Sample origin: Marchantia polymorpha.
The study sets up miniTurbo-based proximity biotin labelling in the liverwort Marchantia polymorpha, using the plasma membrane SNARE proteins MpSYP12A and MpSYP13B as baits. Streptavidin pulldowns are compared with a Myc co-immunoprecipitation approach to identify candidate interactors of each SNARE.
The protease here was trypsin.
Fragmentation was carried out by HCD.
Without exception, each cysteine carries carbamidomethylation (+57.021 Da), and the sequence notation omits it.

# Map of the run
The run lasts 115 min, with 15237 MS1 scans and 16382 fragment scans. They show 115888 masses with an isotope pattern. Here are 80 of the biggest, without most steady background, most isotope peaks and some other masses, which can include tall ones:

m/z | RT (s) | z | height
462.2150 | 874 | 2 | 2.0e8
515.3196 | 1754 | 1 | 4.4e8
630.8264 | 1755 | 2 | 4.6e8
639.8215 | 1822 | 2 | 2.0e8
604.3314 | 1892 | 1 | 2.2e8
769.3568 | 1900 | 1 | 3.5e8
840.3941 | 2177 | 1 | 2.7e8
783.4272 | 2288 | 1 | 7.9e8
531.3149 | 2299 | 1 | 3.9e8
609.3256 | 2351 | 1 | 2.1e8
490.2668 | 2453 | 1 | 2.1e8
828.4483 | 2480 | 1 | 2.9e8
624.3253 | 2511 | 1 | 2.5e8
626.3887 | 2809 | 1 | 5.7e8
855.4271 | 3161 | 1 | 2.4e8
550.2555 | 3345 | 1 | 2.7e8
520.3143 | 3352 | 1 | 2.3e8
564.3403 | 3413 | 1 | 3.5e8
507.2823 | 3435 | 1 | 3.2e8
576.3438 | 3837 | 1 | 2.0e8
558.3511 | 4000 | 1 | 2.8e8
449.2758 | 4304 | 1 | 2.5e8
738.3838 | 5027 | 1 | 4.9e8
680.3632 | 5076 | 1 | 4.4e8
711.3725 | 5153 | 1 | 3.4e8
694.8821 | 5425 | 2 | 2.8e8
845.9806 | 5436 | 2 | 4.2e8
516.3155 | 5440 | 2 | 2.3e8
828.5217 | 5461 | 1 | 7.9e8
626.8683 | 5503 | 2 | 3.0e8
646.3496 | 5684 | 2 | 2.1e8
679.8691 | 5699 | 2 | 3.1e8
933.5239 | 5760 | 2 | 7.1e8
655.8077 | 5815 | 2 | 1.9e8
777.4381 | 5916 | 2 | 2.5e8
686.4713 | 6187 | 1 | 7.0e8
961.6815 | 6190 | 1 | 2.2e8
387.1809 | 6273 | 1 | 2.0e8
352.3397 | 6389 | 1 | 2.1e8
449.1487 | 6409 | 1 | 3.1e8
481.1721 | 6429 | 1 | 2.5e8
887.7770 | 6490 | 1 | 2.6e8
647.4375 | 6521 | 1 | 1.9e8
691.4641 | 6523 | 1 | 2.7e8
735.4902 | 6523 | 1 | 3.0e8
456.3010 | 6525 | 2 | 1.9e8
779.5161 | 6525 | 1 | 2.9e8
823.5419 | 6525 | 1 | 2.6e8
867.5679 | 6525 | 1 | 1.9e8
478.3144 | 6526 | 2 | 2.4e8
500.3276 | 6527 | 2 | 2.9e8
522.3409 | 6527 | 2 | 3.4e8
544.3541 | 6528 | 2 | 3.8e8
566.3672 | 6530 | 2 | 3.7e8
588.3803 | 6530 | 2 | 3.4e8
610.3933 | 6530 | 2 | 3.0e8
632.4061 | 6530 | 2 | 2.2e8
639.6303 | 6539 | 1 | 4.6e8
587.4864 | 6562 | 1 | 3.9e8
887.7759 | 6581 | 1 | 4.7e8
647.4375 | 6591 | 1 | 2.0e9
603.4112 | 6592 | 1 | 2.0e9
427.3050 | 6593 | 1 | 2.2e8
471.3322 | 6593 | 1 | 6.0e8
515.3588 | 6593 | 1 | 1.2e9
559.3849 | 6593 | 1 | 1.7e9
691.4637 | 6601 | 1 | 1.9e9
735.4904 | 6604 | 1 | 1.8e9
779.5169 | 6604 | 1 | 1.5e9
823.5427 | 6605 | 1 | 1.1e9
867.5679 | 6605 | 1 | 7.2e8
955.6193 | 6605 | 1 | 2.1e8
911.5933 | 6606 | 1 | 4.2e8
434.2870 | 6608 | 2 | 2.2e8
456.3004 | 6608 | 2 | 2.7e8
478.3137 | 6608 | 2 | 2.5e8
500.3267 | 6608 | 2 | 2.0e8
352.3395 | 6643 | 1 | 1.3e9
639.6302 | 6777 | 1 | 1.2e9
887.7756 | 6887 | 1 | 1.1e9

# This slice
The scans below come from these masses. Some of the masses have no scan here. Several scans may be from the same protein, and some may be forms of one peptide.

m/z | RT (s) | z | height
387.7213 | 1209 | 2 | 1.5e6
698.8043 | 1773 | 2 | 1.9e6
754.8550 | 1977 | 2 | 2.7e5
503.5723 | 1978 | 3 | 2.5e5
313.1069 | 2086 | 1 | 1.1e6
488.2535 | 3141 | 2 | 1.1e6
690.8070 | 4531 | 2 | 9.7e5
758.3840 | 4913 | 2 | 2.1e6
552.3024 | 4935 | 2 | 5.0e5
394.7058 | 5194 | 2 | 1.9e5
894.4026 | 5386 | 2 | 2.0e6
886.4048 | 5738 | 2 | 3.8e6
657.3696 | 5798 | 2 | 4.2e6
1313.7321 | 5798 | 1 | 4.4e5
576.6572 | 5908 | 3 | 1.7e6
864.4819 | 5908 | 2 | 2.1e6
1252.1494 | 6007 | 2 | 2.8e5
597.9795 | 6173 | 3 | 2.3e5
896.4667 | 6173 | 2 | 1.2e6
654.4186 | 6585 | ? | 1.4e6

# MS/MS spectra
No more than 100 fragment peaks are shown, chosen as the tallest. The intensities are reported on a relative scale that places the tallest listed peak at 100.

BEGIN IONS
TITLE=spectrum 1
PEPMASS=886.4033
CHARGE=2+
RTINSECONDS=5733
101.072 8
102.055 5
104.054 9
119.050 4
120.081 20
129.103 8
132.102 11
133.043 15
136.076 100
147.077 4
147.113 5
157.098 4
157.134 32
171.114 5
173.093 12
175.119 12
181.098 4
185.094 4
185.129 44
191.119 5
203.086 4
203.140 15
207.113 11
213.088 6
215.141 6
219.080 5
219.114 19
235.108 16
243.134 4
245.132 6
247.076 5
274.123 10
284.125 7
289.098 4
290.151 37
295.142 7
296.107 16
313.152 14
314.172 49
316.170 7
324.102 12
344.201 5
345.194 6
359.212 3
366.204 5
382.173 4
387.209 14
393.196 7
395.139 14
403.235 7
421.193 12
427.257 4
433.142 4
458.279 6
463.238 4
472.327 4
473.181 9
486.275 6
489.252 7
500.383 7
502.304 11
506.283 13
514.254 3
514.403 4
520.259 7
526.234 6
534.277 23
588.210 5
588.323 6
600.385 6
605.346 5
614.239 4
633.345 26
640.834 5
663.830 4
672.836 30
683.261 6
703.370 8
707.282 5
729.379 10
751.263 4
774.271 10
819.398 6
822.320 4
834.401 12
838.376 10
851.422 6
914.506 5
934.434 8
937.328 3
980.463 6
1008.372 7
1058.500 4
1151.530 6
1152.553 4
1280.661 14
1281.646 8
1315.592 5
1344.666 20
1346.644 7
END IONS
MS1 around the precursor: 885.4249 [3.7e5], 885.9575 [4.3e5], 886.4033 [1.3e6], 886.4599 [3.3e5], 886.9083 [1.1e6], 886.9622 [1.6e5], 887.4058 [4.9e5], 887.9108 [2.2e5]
Match: FAAMLVGEDPSQCYAL
Estimated confidence: 0.99
Lower-ranked matches: none
Matched peaks: 136.076 (imm. Y); 185.129 (y2-H2O); 290.151 (b3); 633.345 (b6); 534.277 (b5); 120.081 (imm. F); 219.114 (b2); 203.140 (y2); 133.043 (imm. C(cam)); 395.139 (int(CYA)); 313.152 (int(PSQ)); 387.209 (int(AAML)); 506.283 (a5); 421.193 (b4); 132.102 (y1); 274.123 (int(AAM)); 838.376 (y7); 473.181 (int(PSQC)); 104.054 (imm. M); 101.072 (imm. Q); 934.434 (b9); 295.142 (int(PSQ-H2O)); 393.196 (a4); 316.170 (int(AML)); 526.234 (y4); 605.346 (a6); 707.282 (int(PSQCYA)); 191.119 (a2); 344.201 (int(MLV)); 102.055 (imm. E); 366.204 (y3)

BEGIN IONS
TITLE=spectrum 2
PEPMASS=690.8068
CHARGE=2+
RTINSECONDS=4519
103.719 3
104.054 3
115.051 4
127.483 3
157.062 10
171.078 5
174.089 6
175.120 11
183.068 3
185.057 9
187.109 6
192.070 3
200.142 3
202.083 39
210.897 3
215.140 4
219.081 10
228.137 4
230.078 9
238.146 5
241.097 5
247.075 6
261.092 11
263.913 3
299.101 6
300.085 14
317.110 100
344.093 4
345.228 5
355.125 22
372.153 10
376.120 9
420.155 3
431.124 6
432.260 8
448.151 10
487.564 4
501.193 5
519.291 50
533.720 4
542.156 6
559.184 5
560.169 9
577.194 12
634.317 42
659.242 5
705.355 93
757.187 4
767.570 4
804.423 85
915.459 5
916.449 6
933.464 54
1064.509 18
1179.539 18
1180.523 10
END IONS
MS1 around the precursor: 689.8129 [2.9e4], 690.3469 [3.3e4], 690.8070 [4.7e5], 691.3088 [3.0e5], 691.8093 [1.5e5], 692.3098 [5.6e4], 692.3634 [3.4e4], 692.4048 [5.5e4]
Match: SNDMEVADSSGIR
Estimated confidence: 0.99
Lower-ranked matches: none
Matched peaks: 317.110 (b3); 705.355 (y7); 804.423 (y8); 933.464 (y9); 519.291 (y5); 634.317 (y6); 202.083 (b2); 1064.509 (y10); 1179.539 (y11); 300.085 (b3-NH3); 577.194 (b5); 261.092 (int(ME)); 175.120 (y1); 448.151 (b4); 219.081 (int(DM-CO)); 376.120 (int(DME)); 185.057 (b2-NH3); 230.078 (int(ND)); 560.169 (b5-NH3); 432.260 (y4); 431.124 (b4-NH3); 916.449 (y9-NH3); 299.101 (b3-H2O); 247.075 (int(DM)); 174.089 (a2); 915.459 (y9-H2O); 559.184 (b5-H2O); 345.228 (y3); 659.242 (b6-NH3); 420.155 (a4); 104.054 (imm. M)

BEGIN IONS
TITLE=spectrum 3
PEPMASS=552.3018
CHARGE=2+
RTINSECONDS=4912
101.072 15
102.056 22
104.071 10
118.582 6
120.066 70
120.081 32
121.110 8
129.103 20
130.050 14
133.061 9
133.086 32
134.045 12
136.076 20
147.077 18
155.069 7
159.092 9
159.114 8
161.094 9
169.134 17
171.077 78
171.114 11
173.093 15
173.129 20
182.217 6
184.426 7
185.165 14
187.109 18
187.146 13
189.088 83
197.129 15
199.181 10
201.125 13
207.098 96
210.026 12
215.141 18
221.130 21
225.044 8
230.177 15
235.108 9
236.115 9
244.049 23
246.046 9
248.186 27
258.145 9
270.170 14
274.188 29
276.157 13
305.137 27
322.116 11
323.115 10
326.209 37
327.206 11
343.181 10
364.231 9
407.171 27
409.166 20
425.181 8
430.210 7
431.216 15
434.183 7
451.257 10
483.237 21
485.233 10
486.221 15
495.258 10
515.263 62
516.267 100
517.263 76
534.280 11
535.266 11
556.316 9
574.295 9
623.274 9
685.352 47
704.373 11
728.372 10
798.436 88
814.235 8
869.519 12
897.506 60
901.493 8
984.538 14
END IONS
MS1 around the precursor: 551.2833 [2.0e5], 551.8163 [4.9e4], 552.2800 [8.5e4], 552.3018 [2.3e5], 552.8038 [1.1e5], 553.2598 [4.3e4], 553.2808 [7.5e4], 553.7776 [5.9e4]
Match: KALNEEIVST
Estimated confidence: 0.99
Lower-ranked matches: none
Matched peaks: 207.098 (y2); 798.436 (b7); 189.088 (y2-H2O); 120.066 (y1); 897.506 (b8); 685.352 (b6); 102.056 (y1-H2O); 486.221 (int(LNEE)); 984.538 (b9); 343.181 (b6++); 556.316 (b5)

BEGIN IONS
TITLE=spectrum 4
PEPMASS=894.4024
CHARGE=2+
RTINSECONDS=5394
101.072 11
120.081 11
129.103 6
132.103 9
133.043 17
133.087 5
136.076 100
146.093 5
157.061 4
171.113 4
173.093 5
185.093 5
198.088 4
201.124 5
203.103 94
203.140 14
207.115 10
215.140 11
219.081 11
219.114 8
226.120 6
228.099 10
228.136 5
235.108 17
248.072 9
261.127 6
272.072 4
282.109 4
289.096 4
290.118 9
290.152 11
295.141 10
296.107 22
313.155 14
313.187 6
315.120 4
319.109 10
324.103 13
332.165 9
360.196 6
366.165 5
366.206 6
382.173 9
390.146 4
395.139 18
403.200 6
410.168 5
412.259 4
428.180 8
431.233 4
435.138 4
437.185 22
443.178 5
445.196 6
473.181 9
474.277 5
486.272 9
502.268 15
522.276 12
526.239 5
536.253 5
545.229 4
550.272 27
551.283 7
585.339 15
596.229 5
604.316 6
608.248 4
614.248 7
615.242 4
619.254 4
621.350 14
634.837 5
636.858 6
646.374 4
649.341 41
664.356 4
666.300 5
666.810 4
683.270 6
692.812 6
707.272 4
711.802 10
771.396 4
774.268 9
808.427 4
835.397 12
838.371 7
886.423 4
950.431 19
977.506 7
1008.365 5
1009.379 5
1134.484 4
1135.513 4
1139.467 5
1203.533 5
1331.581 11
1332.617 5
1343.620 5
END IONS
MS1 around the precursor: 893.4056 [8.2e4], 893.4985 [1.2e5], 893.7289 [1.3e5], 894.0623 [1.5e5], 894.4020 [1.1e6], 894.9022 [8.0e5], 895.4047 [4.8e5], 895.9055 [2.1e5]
Against scan 1, this peptide measures about 16.00 Da heavier. The peaks in common include scan 1's b2, b3, y1, y2, y3, y4 and y7. Moved by the same mass: that scan's b4 to 437.185, b5 to 550.272, b6 to 649.341, b9 to 950.431.
Match: FAAM[Oxidation]LVGEDPSQCYAL
Estimated confidence: 0.99
Lower-ranked matches: none
Matched peaks: 136.076 (imm. Y); 649.341 (b6); 550.272 (b5); 437.185 (b4); 950.431 (b9); 395.139 (int(CYA)); 133.043 (imm. C(cam)); 585.339 (b6-CH4SO); 203.140 (y2); 313.155 (int(PSQ)); 621.350 (a6); 835.397 (b8); 522.276 (a5); 120.081 (imm. F); 101.072 (imm. Q); 290.152 (b3); 295.141 (int(PSQ-H2O)); 486.272 (b5-CH4SO); 132.103 (y1); 290.118 (int(AAM[Oxidation])); 473.181 (int(PSQC)); 332.165 (int(AM[Oxidation]L)); 428.180 (int(DPSQ)); 219.114 (b2); 838.371 (y7); 360.196 (int(M[Oxidation]LV)); 403.200 (int(AAM[Oxidation]L)); 366.206 (y3); 1139.467 (y10); 526.239 (y4); 431.233 (int(AM[Oxidation]LV))

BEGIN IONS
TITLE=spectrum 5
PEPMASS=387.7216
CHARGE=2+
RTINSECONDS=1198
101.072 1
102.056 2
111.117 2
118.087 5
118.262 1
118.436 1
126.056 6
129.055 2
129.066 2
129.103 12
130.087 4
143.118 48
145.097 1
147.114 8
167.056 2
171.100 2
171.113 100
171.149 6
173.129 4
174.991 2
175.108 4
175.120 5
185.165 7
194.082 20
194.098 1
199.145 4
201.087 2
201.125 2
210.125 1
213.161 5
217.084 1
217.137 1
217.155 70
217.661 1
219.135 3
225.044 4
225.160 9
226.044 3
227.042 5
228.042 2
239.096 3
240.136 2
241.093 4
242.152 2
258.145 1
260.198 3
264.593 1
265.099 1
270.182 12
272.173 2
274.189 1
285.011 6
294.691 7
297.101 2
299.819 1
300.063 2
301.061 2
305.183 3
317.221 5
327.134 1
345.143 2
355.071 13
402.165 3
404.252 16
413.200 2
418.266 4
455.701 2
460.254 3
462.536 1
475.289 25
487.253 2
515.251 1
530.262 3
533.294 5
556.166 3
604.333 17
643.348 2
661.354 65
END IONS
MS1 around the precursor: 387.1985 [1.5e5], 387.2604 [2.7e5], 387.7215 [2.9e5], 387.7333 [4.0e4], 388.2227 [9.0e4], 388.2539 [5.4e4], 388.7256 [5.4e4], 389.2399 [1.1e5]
Match: LGAESGLK
Estimated confidence: 0.99
Lower-ranked matches: none
Matched peaks: 171.113 (b2); 661.354 (y7); 143.118 (a2); 604.333 (y6); 404.252 (y4); 129.103 (y1-H2O); 147.114 (y1); 533.294 (y5); 317.221 (y3); 130.087 (y1-NH3); 260.198 (y2); 643.348 (y7-H2O); 129.066 (int(GA)); 487.253 (a6); 201.087 (int(AE)); 102.056 (imm. E); 345.143 (int(GAES)); 242.152 (b3); 258.145 (y5-H2O++); 515.251 (b6); 101.072 (int(GA-CO)); 217.084 (int(ES))

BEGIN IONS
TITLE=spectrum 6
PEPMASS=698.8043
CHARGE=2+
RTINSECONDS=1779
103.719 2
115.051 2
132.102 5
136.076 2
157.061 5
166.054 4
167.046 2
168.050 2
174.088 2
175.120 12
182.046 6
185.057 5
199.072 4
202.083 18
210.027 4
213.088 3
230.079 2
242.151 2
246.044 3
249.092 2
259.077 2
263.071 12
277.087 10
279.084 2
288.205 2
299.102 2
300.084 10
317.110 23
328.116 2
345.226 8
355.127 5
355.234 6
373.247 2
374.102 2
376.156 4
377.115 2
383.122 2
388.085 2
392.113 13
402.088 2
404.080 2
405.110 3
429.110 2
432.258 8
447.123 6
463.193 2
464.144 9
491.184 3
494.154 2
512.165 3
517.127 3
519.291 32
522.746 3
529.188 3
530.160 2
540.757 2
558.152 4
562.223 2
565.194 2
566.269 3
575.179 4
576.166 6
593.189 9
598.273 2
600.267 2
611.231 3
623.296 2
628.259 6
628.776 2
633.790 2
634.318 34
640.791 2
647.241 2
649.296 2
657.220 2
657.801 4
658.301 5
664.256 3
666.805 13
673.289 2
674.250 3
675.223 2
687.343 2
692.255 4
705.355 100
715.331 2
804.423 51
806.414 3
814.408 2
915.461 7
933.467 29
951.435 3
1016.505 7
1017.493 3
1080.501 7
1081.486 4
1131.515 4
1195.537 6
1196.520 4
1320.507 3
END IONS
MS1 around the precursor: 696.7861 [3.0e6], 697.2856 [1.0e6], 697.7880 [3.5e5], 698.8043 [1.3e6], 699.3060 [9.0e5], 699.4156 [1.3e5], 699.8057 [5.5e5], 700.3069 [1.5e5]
Compared with scan 2, this peptide measures about 16.00 Da heavier. Recurring here: that scan's y1, y3, y4, y5, y6, y7, y8 and y9. Shifted by that mass: that scan's b4 to 464.144, b5 to 593.189, y10 to 1080.501, y11 to 1195.537.
Match: SNDM[Oxidation]EVADSSGIR
Estimated confidence: 0.99
Lower-ranked matches: none
Matched peaks: 705.355 (y7); 804.423 (y8); 634.318 (y6); 519.291 (y5); 933.467 (y9); 317.110 (b3); 202.083 (b2); 392.113 (int(DM[Oxidation]E)); 666.805 (precursor-CH4SO++); 263.071 (int(DM[Oxidation])); 175.120 (y1); 277.087 (int(M[Oxidation]E)); 300.084 (b3-NH3); 464.144 (b4); 593.189 (b5); 432.258 (y4); 345.226 (y3); 915.461 (y9-H2O); 1080.501 (y10); 1016.505 (y10-CH4SO); 576.166 (b5-NH3); 1195.537 (y11); 447.123 (b4-NH3); 628.259 (b6-CH4SO); 185.057 (b2-NH3); 692.255 (b6); 575.179 (b5-H2O); 376.156 (int(M[Oxidation]EV)); 566.269 (y11-CH4SO++); 491.184 (int(DM[Oxidation]EV)); 674.250 (b6-H2O); 529.188 (b5-CH4SO); 377.115 (int(NDM[Oxidation])); 249.092 (int(M[Oxidation]E-CO)); 540.757 (y10++); 565.194 (a5); 230.079 (int(ND)); 299.102 (b3-H2O); 687.343 (y7-H2O); 288.205 (y2); 374.102 (int(DM[Oxidation]E-H2O)); 174.088 (a2); 259.077 (int(M[Oxidation]E-H2O)); 598.273 (y11++)

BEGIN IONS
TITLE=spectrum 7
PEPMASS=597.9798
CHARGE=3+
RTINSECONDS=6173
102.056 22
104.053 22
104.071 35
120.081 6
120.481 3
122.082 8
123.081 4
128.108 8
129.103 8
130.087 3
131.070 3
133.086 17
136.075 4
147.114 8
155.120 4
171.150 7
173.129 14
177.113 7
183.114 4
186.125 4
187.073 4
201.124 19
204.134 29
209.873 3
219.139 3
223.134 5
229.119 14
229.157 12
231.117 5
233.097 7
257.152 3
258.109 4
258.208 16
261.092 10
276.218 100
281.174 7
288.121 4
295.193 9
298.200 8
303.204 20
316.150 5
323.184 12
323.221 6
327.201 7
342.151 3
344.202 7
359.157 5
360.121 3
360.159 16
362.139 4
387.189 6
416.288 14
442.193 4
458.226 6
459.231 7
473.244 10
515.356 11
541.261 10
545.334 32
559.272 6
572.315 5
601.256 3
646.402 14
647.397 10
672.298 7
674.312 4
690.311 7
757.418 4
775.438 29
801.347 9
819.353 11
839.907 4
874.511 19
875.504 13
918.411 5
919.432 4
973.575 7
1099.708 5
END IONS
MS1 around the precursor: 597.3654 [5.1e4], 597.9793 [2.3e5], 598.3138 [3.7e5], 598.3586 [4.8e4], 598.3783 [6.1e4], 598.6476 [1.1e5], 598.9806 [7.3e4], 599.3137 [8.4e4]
Match: VTDAATMEVVEMVLVGK
Estimated confidence: 0.99
Lower-ranked matches: none
Matched peaks: 775.438 (y7); 204.134 (y2); 102.056 (imm. E); 104.053 (imm. M); 303.204 (y3); 874.511 (y8); 201.124 (b2); 360.159 (int(MEV)); 416.288 (y4); 646.402 (y6); 173.129 (a2); 515.356 (y5); 819.353 (b8); 473.244 (int(EMVL)); 541.261 (b6-H2O); 801.347 (b8-H2O); 129.103 (y1-H2O); 147.114 (y1); 344.202 (int(MVL)); 459.231 (int(MEVV)); 690.311 (b7); 672.298 (b7-H2O); 973.575 (y9); 559.272 (b6); 458.226 (b5); 387.189 (b4); 359.157 (int(TDAA)); 316.150 (b3); 362.139 (int(TME)); 757.418 (y7-H2O); 186.125 (y2-H2O); 258.109 (int(DAA)); 288.121 (int(TDA)); 183.114 (b2-H2O); 342.151 (int(MEV-H2O)); 130.087 (y1-NH3)

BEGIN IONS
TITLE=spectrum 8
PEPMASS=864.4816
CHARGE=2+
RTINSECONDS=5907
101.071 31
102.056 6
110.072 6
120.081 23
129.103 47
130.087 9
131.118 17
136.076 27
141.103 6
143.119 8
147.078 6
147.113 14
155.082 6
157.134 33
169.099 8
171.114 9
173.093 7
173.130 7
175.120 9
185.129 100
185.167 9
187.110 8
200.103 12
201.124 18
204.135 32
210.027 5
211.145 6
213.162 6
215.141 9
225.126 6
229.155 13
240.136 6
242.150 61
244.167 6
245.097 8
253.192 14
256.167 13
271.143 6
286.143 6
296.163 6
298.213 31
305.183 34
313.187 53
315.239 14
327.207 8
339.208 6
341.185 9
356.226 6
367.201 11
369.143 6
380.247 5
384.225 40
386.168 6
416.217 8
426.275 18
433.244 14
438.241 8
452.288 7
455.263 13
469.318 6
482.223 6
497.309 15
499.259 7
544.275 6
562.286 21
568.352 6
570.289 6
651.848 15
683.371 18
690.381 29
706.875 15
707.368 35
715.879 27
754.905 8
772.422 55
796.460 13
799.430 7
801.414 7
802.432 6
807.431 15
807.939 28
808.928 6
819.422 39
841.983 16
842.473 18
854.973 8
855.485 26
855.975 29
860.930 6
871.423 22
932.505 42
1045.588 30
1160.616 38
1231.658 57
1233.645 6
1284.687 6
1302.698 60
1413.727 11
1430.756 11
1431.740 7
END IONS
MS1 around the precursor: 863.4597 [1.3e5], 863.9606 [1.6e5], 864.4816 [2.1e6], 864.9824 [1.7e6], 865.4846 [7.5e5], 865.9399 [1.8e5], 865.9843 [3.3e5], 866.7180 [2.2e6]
Match: IALQAADLLEKEQTGK
Estimated confidence: 0.99
Lower-ranked matches: none
Matched peaks: 185.129 (b2); 242.150 (int(LQ)); 1302.698 (y12); 1231.658 (y11); 772.422 (y14++); 313.187 (int(ALQ)); 129.103 (y1-H2O); 932.505 (y8); 384.225 (int(ALQA)); 819.422 (y7); 1160.616 (y10); 707.368 (y13-NH3++); 305.183 (y3); 157.134 (a2); 204.135 (y2); 101.071 (imm. Q); 298.213 (b3); 1045.588 (y9); 690.381 (y6); 855.975 (precursor-NH3++); 807.939 (y15++); 715.879 (y13++); 855.485 (precursor-H2O++); 562.286 (y5); 683.371 (b7); 426.275 (b4); 651.848 (y12++); 706.875 (y13-H2O++); 497.309 (b5); 147.113 (y1); 433.244 (y4); 796.460 (b8); 200.103 (int(QA)); 1413.727 (y13-NH3); 1430.756 (y13); 130.087 (y1-NH3); 416.217 (y4-NH3); 187.110 (y2-NH3); 799.430 (y15-NH3++); 801.414 (y7-H2O); 568.352 (b6); 102.056 (imm. E); 544.275 (y5-H2O); 469.318 (a5); 386.168 (int(QAAD)); 271.143 (int(QAA)); 1284.687 (y12-H2O)

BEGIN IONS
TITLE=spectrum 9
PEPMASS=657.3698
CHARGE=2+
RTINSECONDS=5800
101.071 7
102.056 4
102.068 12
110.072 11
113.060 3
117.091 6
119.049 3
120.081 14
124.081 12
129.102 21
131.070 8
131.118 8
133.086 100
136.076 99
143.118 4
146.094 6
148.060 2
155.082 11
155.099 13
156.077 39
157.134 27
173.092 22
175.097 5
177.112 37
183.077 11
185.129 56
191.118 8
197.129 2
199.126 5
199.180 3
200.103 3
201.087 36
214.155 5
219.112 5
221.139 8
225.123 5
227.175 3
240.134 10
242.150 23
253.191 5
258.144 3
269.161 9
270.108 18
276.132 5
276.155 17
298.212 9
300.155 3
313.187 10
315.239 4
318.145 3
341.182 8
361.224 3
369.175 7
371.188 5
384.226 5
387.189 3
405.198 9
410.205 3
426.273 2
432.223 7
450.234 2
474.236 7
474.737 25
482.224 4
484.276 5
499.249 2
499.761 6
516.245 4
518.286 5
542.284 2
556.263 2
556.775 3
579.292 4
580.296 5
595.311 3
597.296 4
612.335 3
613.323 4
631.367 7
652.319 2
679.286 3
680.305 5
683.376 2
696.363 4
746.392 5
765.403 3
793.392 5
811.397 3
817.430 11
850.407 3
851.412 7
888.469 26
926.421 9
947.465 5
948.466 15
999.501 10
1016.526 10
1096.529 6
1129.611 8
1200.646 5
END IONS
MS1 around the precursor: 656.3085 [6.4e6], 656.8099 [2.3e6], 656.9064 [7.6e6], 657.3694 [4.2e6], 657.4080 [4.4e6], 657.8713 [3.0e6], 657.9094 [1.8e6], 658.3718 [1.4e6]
Relative to scan 8, this peptide measures about 414.22 Da lighter. Shared peaks include that scan's b2, b3, b4 and b7. Moved by the same mass: scan 8's y5 to 148.060 (y1 here), y6 to 276.155 (y2 here), y7 to 405.198 (y3 here), y8 to 518.286 (y4 here), y9 to 631.367 (y5 here).
Match: IALQAADLLEKE
Estimated confidence: 0.99
Lower-ranked matches: none
Matched peaks: 185.129 (b2); 157.134 (a2); 888.469 (y8); 276.155 (y2); 817.430 (y7); 313.187 (int(ALQ)); 1016.526 (y9); 999.501 (y9-NH3); 405.198 (y3); 298.212 (b3); 1129.611 (y10); 101.071 (imm. Q); 631.367 (y5); 499.761 (y9-H2O++); 1200.646 (y11); 384.226 (int(ALQA)); 746.392 (y6); 518.286 (y4); 102.056 (imm. E); 387.189 (y3-H2O); 300.155 (int(ADL)); 258.144 (y2-H2O); 426.273 (b4); 148.060 (y1); 683.376 (b7)

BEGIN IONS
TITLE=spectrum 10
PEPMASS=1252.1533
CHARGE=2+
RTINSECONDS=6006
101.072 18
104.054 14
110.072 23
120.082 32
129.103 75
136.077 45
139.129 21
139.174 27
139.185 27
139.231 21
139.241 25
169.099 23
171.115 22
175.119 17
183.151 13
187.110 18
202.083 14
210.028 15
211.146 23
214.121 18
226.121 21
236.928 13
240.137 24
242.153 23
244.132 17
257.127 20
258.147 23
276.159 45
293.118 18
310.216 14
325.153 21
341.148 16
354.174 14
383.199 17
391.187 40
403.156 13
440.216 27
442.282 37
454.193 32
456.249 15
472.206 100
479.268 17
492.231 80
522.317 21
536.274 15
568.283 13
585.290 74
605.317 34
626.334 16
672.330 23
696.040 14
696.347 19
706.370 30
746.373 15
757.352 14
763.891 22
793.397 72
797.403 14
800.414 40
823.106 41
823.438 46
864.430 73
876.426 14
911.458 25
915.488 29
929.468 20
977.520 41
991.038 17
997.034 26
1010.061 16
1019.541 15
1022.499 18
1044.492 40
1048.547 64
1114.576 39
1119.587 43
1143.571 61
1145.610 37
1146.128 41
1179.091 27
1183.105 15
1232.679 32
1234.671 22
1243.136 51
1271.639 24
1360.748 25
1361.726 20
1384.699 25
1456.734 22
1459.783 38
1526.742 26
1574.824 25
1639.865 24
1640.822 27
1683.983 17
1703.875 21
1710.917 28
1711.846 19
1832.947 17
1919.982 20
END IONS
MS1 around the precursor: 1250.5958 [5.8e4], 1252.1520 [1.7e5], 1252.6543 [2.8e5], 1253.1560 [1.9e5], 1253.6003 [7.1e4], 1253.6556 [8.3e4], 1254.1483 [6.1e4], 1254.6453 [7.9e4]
Match: [Acetyl]-GDKEISKEDVQLAALASTITDEK
Estimated confidence: 0.90
Lower-ranked matches: none
Matched peaks: 472.206 (b4); 492.231 (y4); 129.103 (y1-H2O); 585.290 (b5); 864.430 (y8); 793.397 (y7); 1048.547 (y10); 1143.571 (b10); 1243.136 (precursor-H2O++); 276.159 (y2); 1119.587 (y11); 977.520 (y9); 800.414 (b7); 1044.492 (b9); 391.187 (y3); 1114.576 (b21++); 1459.783 (y14); 605.317 (y5); 1232.679 (y12); 454.193 (b4-H2O); 706.370 (y6); 1710.917 (b16); 1179.091 (b22++); 1526.742 (b14); 1360.748 (y13); 1574.824 (y15); 911.458 (b8-H2O); 1384.699 (b12); 1639.865 (b15); 258.147 (y2-H2O); 242.153 (int(QL)); 672.330 (b6); 763.891 (b14++); 325.153 (b3-H2O); 1703.875 (y16); 929.468 (b8); 101.072 (imm. Q); 244.132 (int(DK)); 456.249 (int(DVQL))

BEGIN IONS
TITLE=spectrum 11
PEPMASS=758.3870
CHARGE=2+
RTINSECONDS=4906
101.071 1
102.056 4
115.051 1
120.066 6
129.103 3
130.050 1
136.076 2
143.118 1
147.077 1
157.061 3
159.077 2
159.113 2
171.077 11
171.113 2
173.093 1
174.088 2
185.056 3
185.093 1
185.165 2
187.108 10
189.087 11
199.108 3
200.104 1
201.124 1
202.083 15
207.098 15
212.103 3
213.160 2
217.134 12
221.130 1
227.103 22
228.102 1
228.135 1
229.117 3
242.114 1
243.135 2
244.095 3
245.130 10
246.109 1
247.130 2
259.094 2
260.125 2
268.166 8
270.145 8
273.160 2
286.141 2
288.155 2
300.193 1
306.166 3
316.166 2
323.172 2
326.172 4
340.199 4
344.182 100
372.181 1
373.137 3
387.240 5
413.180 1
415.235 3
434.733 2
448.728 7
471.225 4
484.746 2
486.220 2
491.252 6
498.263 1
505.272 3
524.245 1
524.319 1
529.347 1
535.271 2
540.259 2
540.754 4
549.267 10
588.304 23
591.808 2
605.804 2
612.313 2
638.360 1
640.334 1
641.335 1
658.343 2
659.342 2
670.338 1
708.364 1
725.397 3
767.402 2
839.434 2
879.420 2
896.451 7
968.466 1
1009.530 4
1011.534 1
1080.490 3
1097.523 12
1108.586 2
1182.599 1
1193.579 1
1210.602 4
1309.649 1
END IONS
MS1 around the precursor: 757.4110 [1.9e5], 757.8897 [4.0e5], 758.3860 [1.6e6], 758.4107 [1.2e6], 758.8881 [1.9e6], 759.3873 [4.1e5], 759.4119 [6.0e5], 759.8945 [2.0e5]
Against scan 3, the neutral mass is about 412.17 Da heavier. Recurring here: that scan's y1 and y2. Moved by the same mass, divided by the ion's charge: that scan's b5 to 968.466 (b9 here), b6 to 1097.523 (b10 here), b6++ to 549.267 (b10++ here), b7 to 1210.602 (b11 here).
Match: SNPNKALNEEIVST
Estimated confidence: 0.99
Lower-ranked matches: none
Matched peaks: 202.083 (b2); 207.098 (y2); 1097.523 (b10); 189.087 (y2-H2O); 549.267 (b10++); 120.066 (y1); 340.199 (int(PNK)); 540.754 (b10-NH3++); 102.056 (y1-H2O); 1210.602 (b11); 306.166 (y3); 373.137 (int(NEE)); 185.056 (b2-NH3); 1080.490 (b10-NH3); 725.397 (b7); 484.746 (b9++); 486.220 (int(LNEE)); 839.434 (b8); 612.313 (b6); 288.155 (y3-H2O); 605.804 (b11++); 174.088 (a2); 540.259 (b10-H2O++); 524.319 (int(PNKAL)); 968.466 (b9); 1193.579 (b11-NH3); 300.193 (int(IVS)); 708.364 (b7-NH3); 413.180 (b4); 638.360 (int(PNKALN)); 524.245 (b5-NH3)

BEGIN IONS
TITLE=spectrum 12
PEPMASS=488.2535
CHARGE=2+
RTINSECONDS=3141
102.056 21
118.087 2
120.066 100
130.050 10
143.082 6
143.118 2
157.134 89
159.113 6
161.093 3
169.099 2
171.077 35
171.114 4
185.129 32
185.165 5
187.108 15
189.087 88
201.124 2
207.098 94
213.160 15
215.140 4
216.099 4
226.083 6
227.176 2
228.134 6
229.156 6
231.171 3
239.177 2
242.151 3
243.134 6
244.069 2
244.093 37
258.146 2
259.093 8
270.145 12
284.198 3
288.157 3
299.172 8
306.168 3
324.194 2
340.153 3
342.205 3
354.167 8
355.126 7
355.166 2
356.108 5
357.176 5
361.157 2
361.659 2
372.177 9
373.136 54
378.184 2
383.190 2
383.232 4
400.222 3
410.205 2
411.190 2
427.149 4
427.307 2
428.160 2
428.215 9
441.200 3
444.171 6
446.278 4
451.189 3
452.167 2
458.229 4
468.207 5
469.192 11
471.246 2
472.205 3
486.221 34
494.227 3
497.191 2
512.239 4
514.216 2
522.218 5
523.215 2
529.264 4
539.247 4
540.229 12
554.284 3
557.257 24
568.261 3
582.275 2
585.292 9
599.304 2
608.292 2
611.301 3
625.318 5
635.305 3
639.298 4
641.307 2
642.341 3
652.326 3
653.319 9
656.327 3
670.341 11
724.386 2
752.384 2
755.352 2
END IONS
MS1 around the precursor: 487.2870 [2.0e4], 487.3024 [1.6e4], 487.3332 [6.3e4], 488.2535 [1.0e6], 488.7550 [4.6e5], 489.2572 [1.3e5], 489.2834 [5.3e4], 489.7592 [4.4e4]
Relative to scan 3, the neutral mass is about 128.10 Da lighter. Recurring here: that scan's y1 and y2. Moved by the same mass: that scan's b5 to 428.215 (b4 here), b6 to 557.257 (b5 here), b7 to 670.341 (b6 here).
Match: ALNEEIVST
Estimated confidence: 0.99
Lower-ranked matches: none
Matched peaks: 120.066 (y1); 207.098 (y2); 157.134 (a2); 189.087 (y2-H2O); 373.136 (int(NEE)); 244.093 (int(NE)); 486.221 (int(LNEE)); 185.129 (b2); 557.257 (b5); 102.056 (y1-H2O); 213.160 (int(IV)); 187.108 (int(VS)); 540.229 (b5-NH3); 670.341 (b6); 653.319 (b6-NH3); 428.215 (b4); 372.177 (int(EEI)); 259.093 (int(EE)); 299.172 (b3); 354.167 (int(EEI-H2O)); 355.126 (int(NEE-H2O)); 228.134 (int(LN)); 243.134 (int(EI)); 159.113 (int(VS-CO)); 226.083 (int(NE-H2O)); 185.165 (int(IV-CO)); 357.176 (int(LNE)); 529.264 (a5); 539.247 (b5-H2O); 216.099 (int(NE-CO)); 215.140 (int(EI-CO)); 342.205 (int(EIV)); 652.326 (b6-H2O); 288.157 (y3-H2O); 306.168 (y3); 400.222 (a4); 324.194 (int(EIV-H2O)); 752.384 (b7-NH3); 410.205 (b4-H2O); 169.099 (int(VS-H2O)); 411.190 (b4-NH3); 471.246 (int(EEIV))

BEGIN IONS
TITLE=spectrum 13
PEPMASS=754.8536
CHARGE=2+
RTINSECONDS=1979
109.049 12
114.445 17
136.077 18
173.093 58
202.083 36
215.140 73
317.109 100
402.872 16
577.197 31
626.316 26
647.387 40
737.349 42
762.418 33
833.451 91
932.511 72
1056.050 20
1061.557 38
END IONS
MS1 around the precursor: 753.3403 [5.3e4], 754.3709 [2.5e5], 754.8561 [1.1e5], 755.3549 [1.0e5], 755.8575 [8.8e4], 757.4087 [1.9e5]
Compared with scan 2, the neutral mass is about 128.09 Da heavier. Shared peaks include scan 2's b2, b3 and b5. Moved by the same mass: that scan's y5 to 647.387 (y6 here), y6 to 762.418 (y7 here), y7 to 833.451 (y8 here), y8 to 932.511 (y9 here), y9 to 1061.557 (y10 here).
Match: SNDMEVADSSGIRK
Estimated confidence: 0.99
Lower-ranked matches: none
Matched peaks: 317.109 (b3); 833.451 (y8); 932.511 (y9); 647.387 (y6); 1061.557 (y10); 202.083 (b2); 762.418 (y7); 577.197 (b5)

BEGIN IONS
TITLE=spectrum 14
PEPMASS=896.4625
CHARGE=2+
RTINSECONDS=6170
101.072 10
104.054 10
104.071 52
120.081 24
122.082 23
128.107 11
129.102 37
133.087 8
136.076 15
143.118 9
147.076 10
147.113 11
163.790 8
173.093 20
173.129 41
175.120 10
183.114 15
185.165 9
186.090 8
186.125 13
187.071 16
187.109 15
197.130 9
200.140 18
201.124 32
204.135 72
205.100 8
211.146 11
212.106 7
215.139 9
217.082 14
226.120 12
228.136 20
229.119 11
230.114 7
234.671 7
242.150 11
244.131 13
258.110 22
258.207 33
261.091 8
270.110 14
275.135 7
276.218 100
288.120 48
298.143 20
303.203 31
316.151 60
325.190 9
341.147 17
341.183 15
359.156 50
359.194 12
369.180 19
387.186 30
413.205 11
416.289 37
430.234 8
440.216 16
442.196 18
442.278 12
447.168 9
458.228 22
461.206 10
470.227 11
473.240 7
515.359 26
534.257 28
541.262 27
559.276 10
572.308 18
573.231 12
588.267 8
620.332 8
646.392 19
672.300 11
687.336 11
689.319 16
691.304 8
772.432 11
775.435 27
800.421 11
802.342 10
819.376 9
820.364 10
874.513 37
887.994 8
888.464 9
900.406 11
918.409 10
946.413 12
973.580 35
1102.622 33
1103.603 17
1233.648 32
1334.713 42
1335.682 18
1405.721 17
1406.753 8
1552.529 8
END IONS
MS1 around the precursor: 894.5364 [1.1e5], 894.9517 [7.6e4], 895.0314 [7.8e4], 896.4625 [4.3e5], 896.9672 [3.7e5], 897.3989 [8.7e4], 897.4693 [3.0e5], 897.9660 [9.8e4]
The same neutral mass as scan 7, in a different charge state and at about the same time. The peaks in common include scan 7's y2, y3, y4, y5, y6, y7, y8 and y9.
Match: VTDAATMEVVEMVLVGK
Estimated confidence: 0.99
Lower-ranked matches: none
Matched peaks: 204.135 (y2); 316.151 (b3); 359.156 (int(TDAA)); 288.120 (int(TDA)); 1334.713 (y12); 173.129 (a2); 874.513 (y8); 129.102 (y1-H2O); 416.289 (y4); 973.580 (y9); 1102.622 (y10); 201.124 (b2); 1233.648 (y11); 303.203 (y3); 387.186 (b4); 541.262 (b6-H2O); 775.435 (y7); 515.359 (y5); 458.228 (b5); 258.110 (int(DAA)); 173.093 (int(AT)); 298.143 (b3-H2O); 369.180 (b4-H2O); 646.392 (y6); 1405.721 (y13); 187.071 (int(DA)); 440.216 (b5-H2O); 187.109 (y2-NH3); 183.114 (b2-H2O); 217.082 (int(TD)); 270.110 (int(TDA-H2O)); 244.131 (int(AAT)); 186.125 (y2-H2O); 226.120 (int(AAT-H2O)); 359.194 (a4); 900.406 (b9-H2O); 147.113 (y1); 229.119 (int(EV)); 672.300 (b7-H2O); 918.409 (b9); 559.276 (b6); 104.054 (imm. M); 461.206 (int(TMEV)); 261.091 (int(ME)); 430.234 (a5); 473.240 (int(EMVL))

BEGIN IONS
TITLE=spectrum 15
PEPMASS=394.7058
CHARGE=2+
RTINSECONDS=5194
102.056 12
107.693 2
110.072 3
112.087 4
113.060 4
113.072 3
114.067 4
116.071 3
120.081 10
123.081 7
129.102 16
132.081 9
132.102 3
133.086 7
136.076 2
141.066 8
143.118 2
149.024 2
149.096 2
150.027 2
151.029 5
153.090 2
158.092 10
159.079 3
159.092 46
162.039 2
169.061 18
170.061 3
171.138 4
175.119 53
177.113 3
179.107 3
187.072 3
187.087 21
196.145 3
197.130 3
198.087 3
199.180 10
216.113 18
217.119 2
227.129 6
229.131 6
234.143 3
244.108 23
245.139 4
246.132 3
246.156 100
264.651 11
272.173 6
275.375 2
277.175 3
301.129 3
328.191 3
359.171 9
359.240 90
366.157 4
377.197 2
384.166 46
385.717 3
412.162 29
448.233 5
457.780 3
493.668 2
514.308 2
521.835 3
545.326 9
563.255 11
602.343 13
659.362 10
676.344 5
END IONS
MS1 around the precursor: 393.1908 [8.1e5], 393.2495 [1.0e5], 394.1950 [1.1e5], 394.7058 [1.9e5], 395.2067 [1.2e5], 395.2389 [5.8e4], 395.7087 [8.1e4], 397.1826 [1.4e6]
Match: EGGWIAR
Estimated confidence: 0.99
Lower-ranked matches: none
Matched peaks: 246.156 (y2); 359.240 (y3); 175.119 (y1); 159.092 (imm. W); 412.162 (b4-H2O); 244.108 (int(GW)); 216.113 (int(GW-CO)); 169.061 (b2-H2O); 602.343 (y5); 102.056 (a1); 264.651 (y4-NH3++); 158.092 (y1-NH3); 659.362 (y6); 545.326 (y4); 229.131 (y2-NH3); 112.087 (imm. R-NH3); 301.129 (int(GGW)); 187.072 (b2); 159.079 (a2)

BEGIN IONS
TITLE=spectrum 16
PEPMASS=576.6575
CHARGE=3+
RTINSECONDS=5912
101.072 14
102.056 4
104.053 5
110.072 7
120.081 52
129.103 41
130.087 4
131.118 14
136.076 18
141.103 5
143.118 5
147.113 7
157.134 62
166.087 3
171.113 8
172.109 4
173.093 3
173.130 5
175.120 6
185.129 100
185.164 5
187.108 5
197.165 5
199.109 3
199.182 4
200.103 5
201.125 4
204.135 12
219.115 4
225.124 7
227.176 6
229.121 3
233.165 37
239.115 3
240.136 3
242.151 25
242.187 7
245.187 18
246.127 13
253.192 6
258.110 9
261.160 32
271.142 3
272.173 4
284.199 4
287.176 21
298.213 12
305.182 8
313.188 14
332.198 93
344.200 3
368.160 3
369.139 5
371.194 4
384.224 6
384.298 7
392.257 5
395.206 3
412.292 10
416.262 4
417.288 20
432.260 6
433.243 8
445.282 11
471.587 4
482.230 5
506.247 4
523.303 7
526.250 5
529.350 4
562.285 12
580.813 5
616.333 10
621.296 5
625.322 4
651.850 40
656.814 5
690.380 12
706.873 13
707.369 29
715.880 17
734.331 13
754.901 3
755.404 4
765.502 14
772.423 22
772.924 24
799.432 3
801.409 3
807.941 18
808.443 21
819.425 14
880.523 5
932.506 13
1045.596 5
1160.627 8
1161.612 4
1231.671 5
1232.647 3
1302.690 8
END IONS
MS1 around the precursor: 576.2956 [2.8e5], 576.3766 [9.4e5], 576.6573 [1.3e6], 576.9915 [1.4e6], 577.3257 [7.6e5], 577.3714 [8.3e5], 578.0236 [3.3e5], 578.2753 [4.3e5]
Same neutral mass as scan 8, in a different charge state and at about the same time. The peaks in common include scan 8's y8, y9, y10, y12, y12++, y13++, y14++ and y15++.
Match: IALQAADLLEKEQTGK
Estimated confidence: 0.99
Lower-ranked matches: none
Matched peaks: 185.129 (b2); 157.134 (a2); 129.103 (y1-H2O); 651.850 (y12++); 707.369 (y13-NH3++); 242.151 (int(LQ)); 772.924 (y14++ isotope); 772.423 (y14++); 287.176 (y3-H2O); 808.443 (y15++ isotope); 807.941 (y15++); 715.880 (y13++); 313.188 (int(ALQ)); 819.425 (y7); 101.072 (imm. Q); 706.873 (y13-H2O++); 932.506 (y8); 690.380 (y6); 298.213 (b3); 562.285 (y5); 204.135 (y2); 616.333 (y11++); 258.110 (int(EQ)); 1302.690 (y12); 1160.627 (y10); 433.243 (y4); 305.182 (y3); 147.113 (y1); 523.303 (y9++); 384.224 (int(ALQA)); 227.176 (int(LL)); 187.108 (y2-NH3); 200.103 (int(QA)); 1045.596 (y9); 580.813 (y10++); 130.087 (y1-NH3); 102.056 (imm. E); 199.182 (int(LL-CO)); 201.125 (int(DL-CO)); 371.194 (int(AADL)); 172.109 (int(QA-CO)); 801.409 (y7-H2O); 271.142 (int(QAA)); 229.121 (int(DL)); 799.432 (y15-NH3++)

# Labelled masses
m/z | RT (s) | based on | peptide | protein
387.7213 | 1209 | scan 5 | LGAESGLK | Lunapark zinc ribbon domain-containing protein (A0A176VWK3)
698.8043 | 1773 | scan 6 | SNDM[Oxidation]EVADSSGIR | Lunapark zinc ribbon domain-containing protein (A0A176VWK3)
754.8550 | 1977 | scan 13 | SNDMEVADSSGIRK | Lunapark zinc ribbon domain-containing protein (A0A176VWK3)
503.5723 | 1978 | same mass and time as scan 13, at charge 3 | SNDMEVADSSGIRK | Lunapark zinc ribbon domain-containing protein (A0A176VWK3)
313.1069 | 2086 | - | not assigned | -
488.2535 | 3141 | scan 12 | ALNEEIVST | Lunapark zinc ribbon domain-containing protein (A0A176VWK3)
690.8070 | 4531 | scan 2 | SNDMEVADSSGIR | Lunapark zinc ribbon domain-containing protein (A0A176VWK3)
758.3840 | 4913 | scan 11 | SNPNKALNEEIVST | Lunapark zinc ribbon domain-containing protein (A0A176VWK3)
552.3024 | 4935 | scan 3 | KALNEEIVST | Lunapark zinc ribbon domain-containing protein (A0A176VWK3)
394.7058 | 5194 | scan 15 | EGGWIAR | Lunapark zinc ribbon domain-containing protein (A0A176VWK3)
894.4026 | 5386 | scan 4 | FAAM[Oxidation]LVGEDPSQCYAL | Lunapark zinc ribbon domain-containing protein (A0A176VWK3)
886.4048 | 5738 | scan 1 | FAAMLVGEDPSQCYAL | Lunapark zinc ribbon domain-containing protein (A0A176VWK3)
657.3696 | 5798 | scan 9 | IALQAADLLEKE | Lunapark zinc ribbon domain-containing protein (A0A176VWK3)
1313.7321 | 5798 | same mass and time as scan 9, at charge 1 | IALQAADLLEKE | Lunapark zinc ribbon domain-containing protein (A0A176VWK3)
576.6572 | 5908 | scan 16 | IALQAADLLEKEQTGK | Lunapark zinc ribbon domain-containing protein (A0A176VWK3)
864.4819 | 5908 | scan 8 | IALQAADLLEKEQTGK | Lunapark zinc ribbon domain-containing protein (A0A176VWK3)
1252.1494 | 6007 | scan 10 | [Acetyl]-GDKEISKEDVQLAALASTITDEK | Lunapark zinc ribbon domain-containing protein (A0A176VWK3)
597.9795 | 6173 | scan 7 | VTDAATMEVVEMVLVGK | acetylglutamate kinase (A0A176VTP7)
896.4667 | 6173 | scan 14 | VTDAATMEVVEMVLVGK | acetylglutamate kinase (A0A176VTP7)
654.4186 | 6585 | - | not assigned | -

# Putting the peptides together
- Scans 1, 2, 3, 4, 5, 6, 8, 9, 10, 11, 12, 13, 15 and 16: 11 peptides of Lunapark zinc ribbon domain-containing protein (AXG93_3217s1540, A0A176VWK3). These scans cover residues 2-24, 199-222, 229-242, 302-324 and 412-425 of its 425 residues.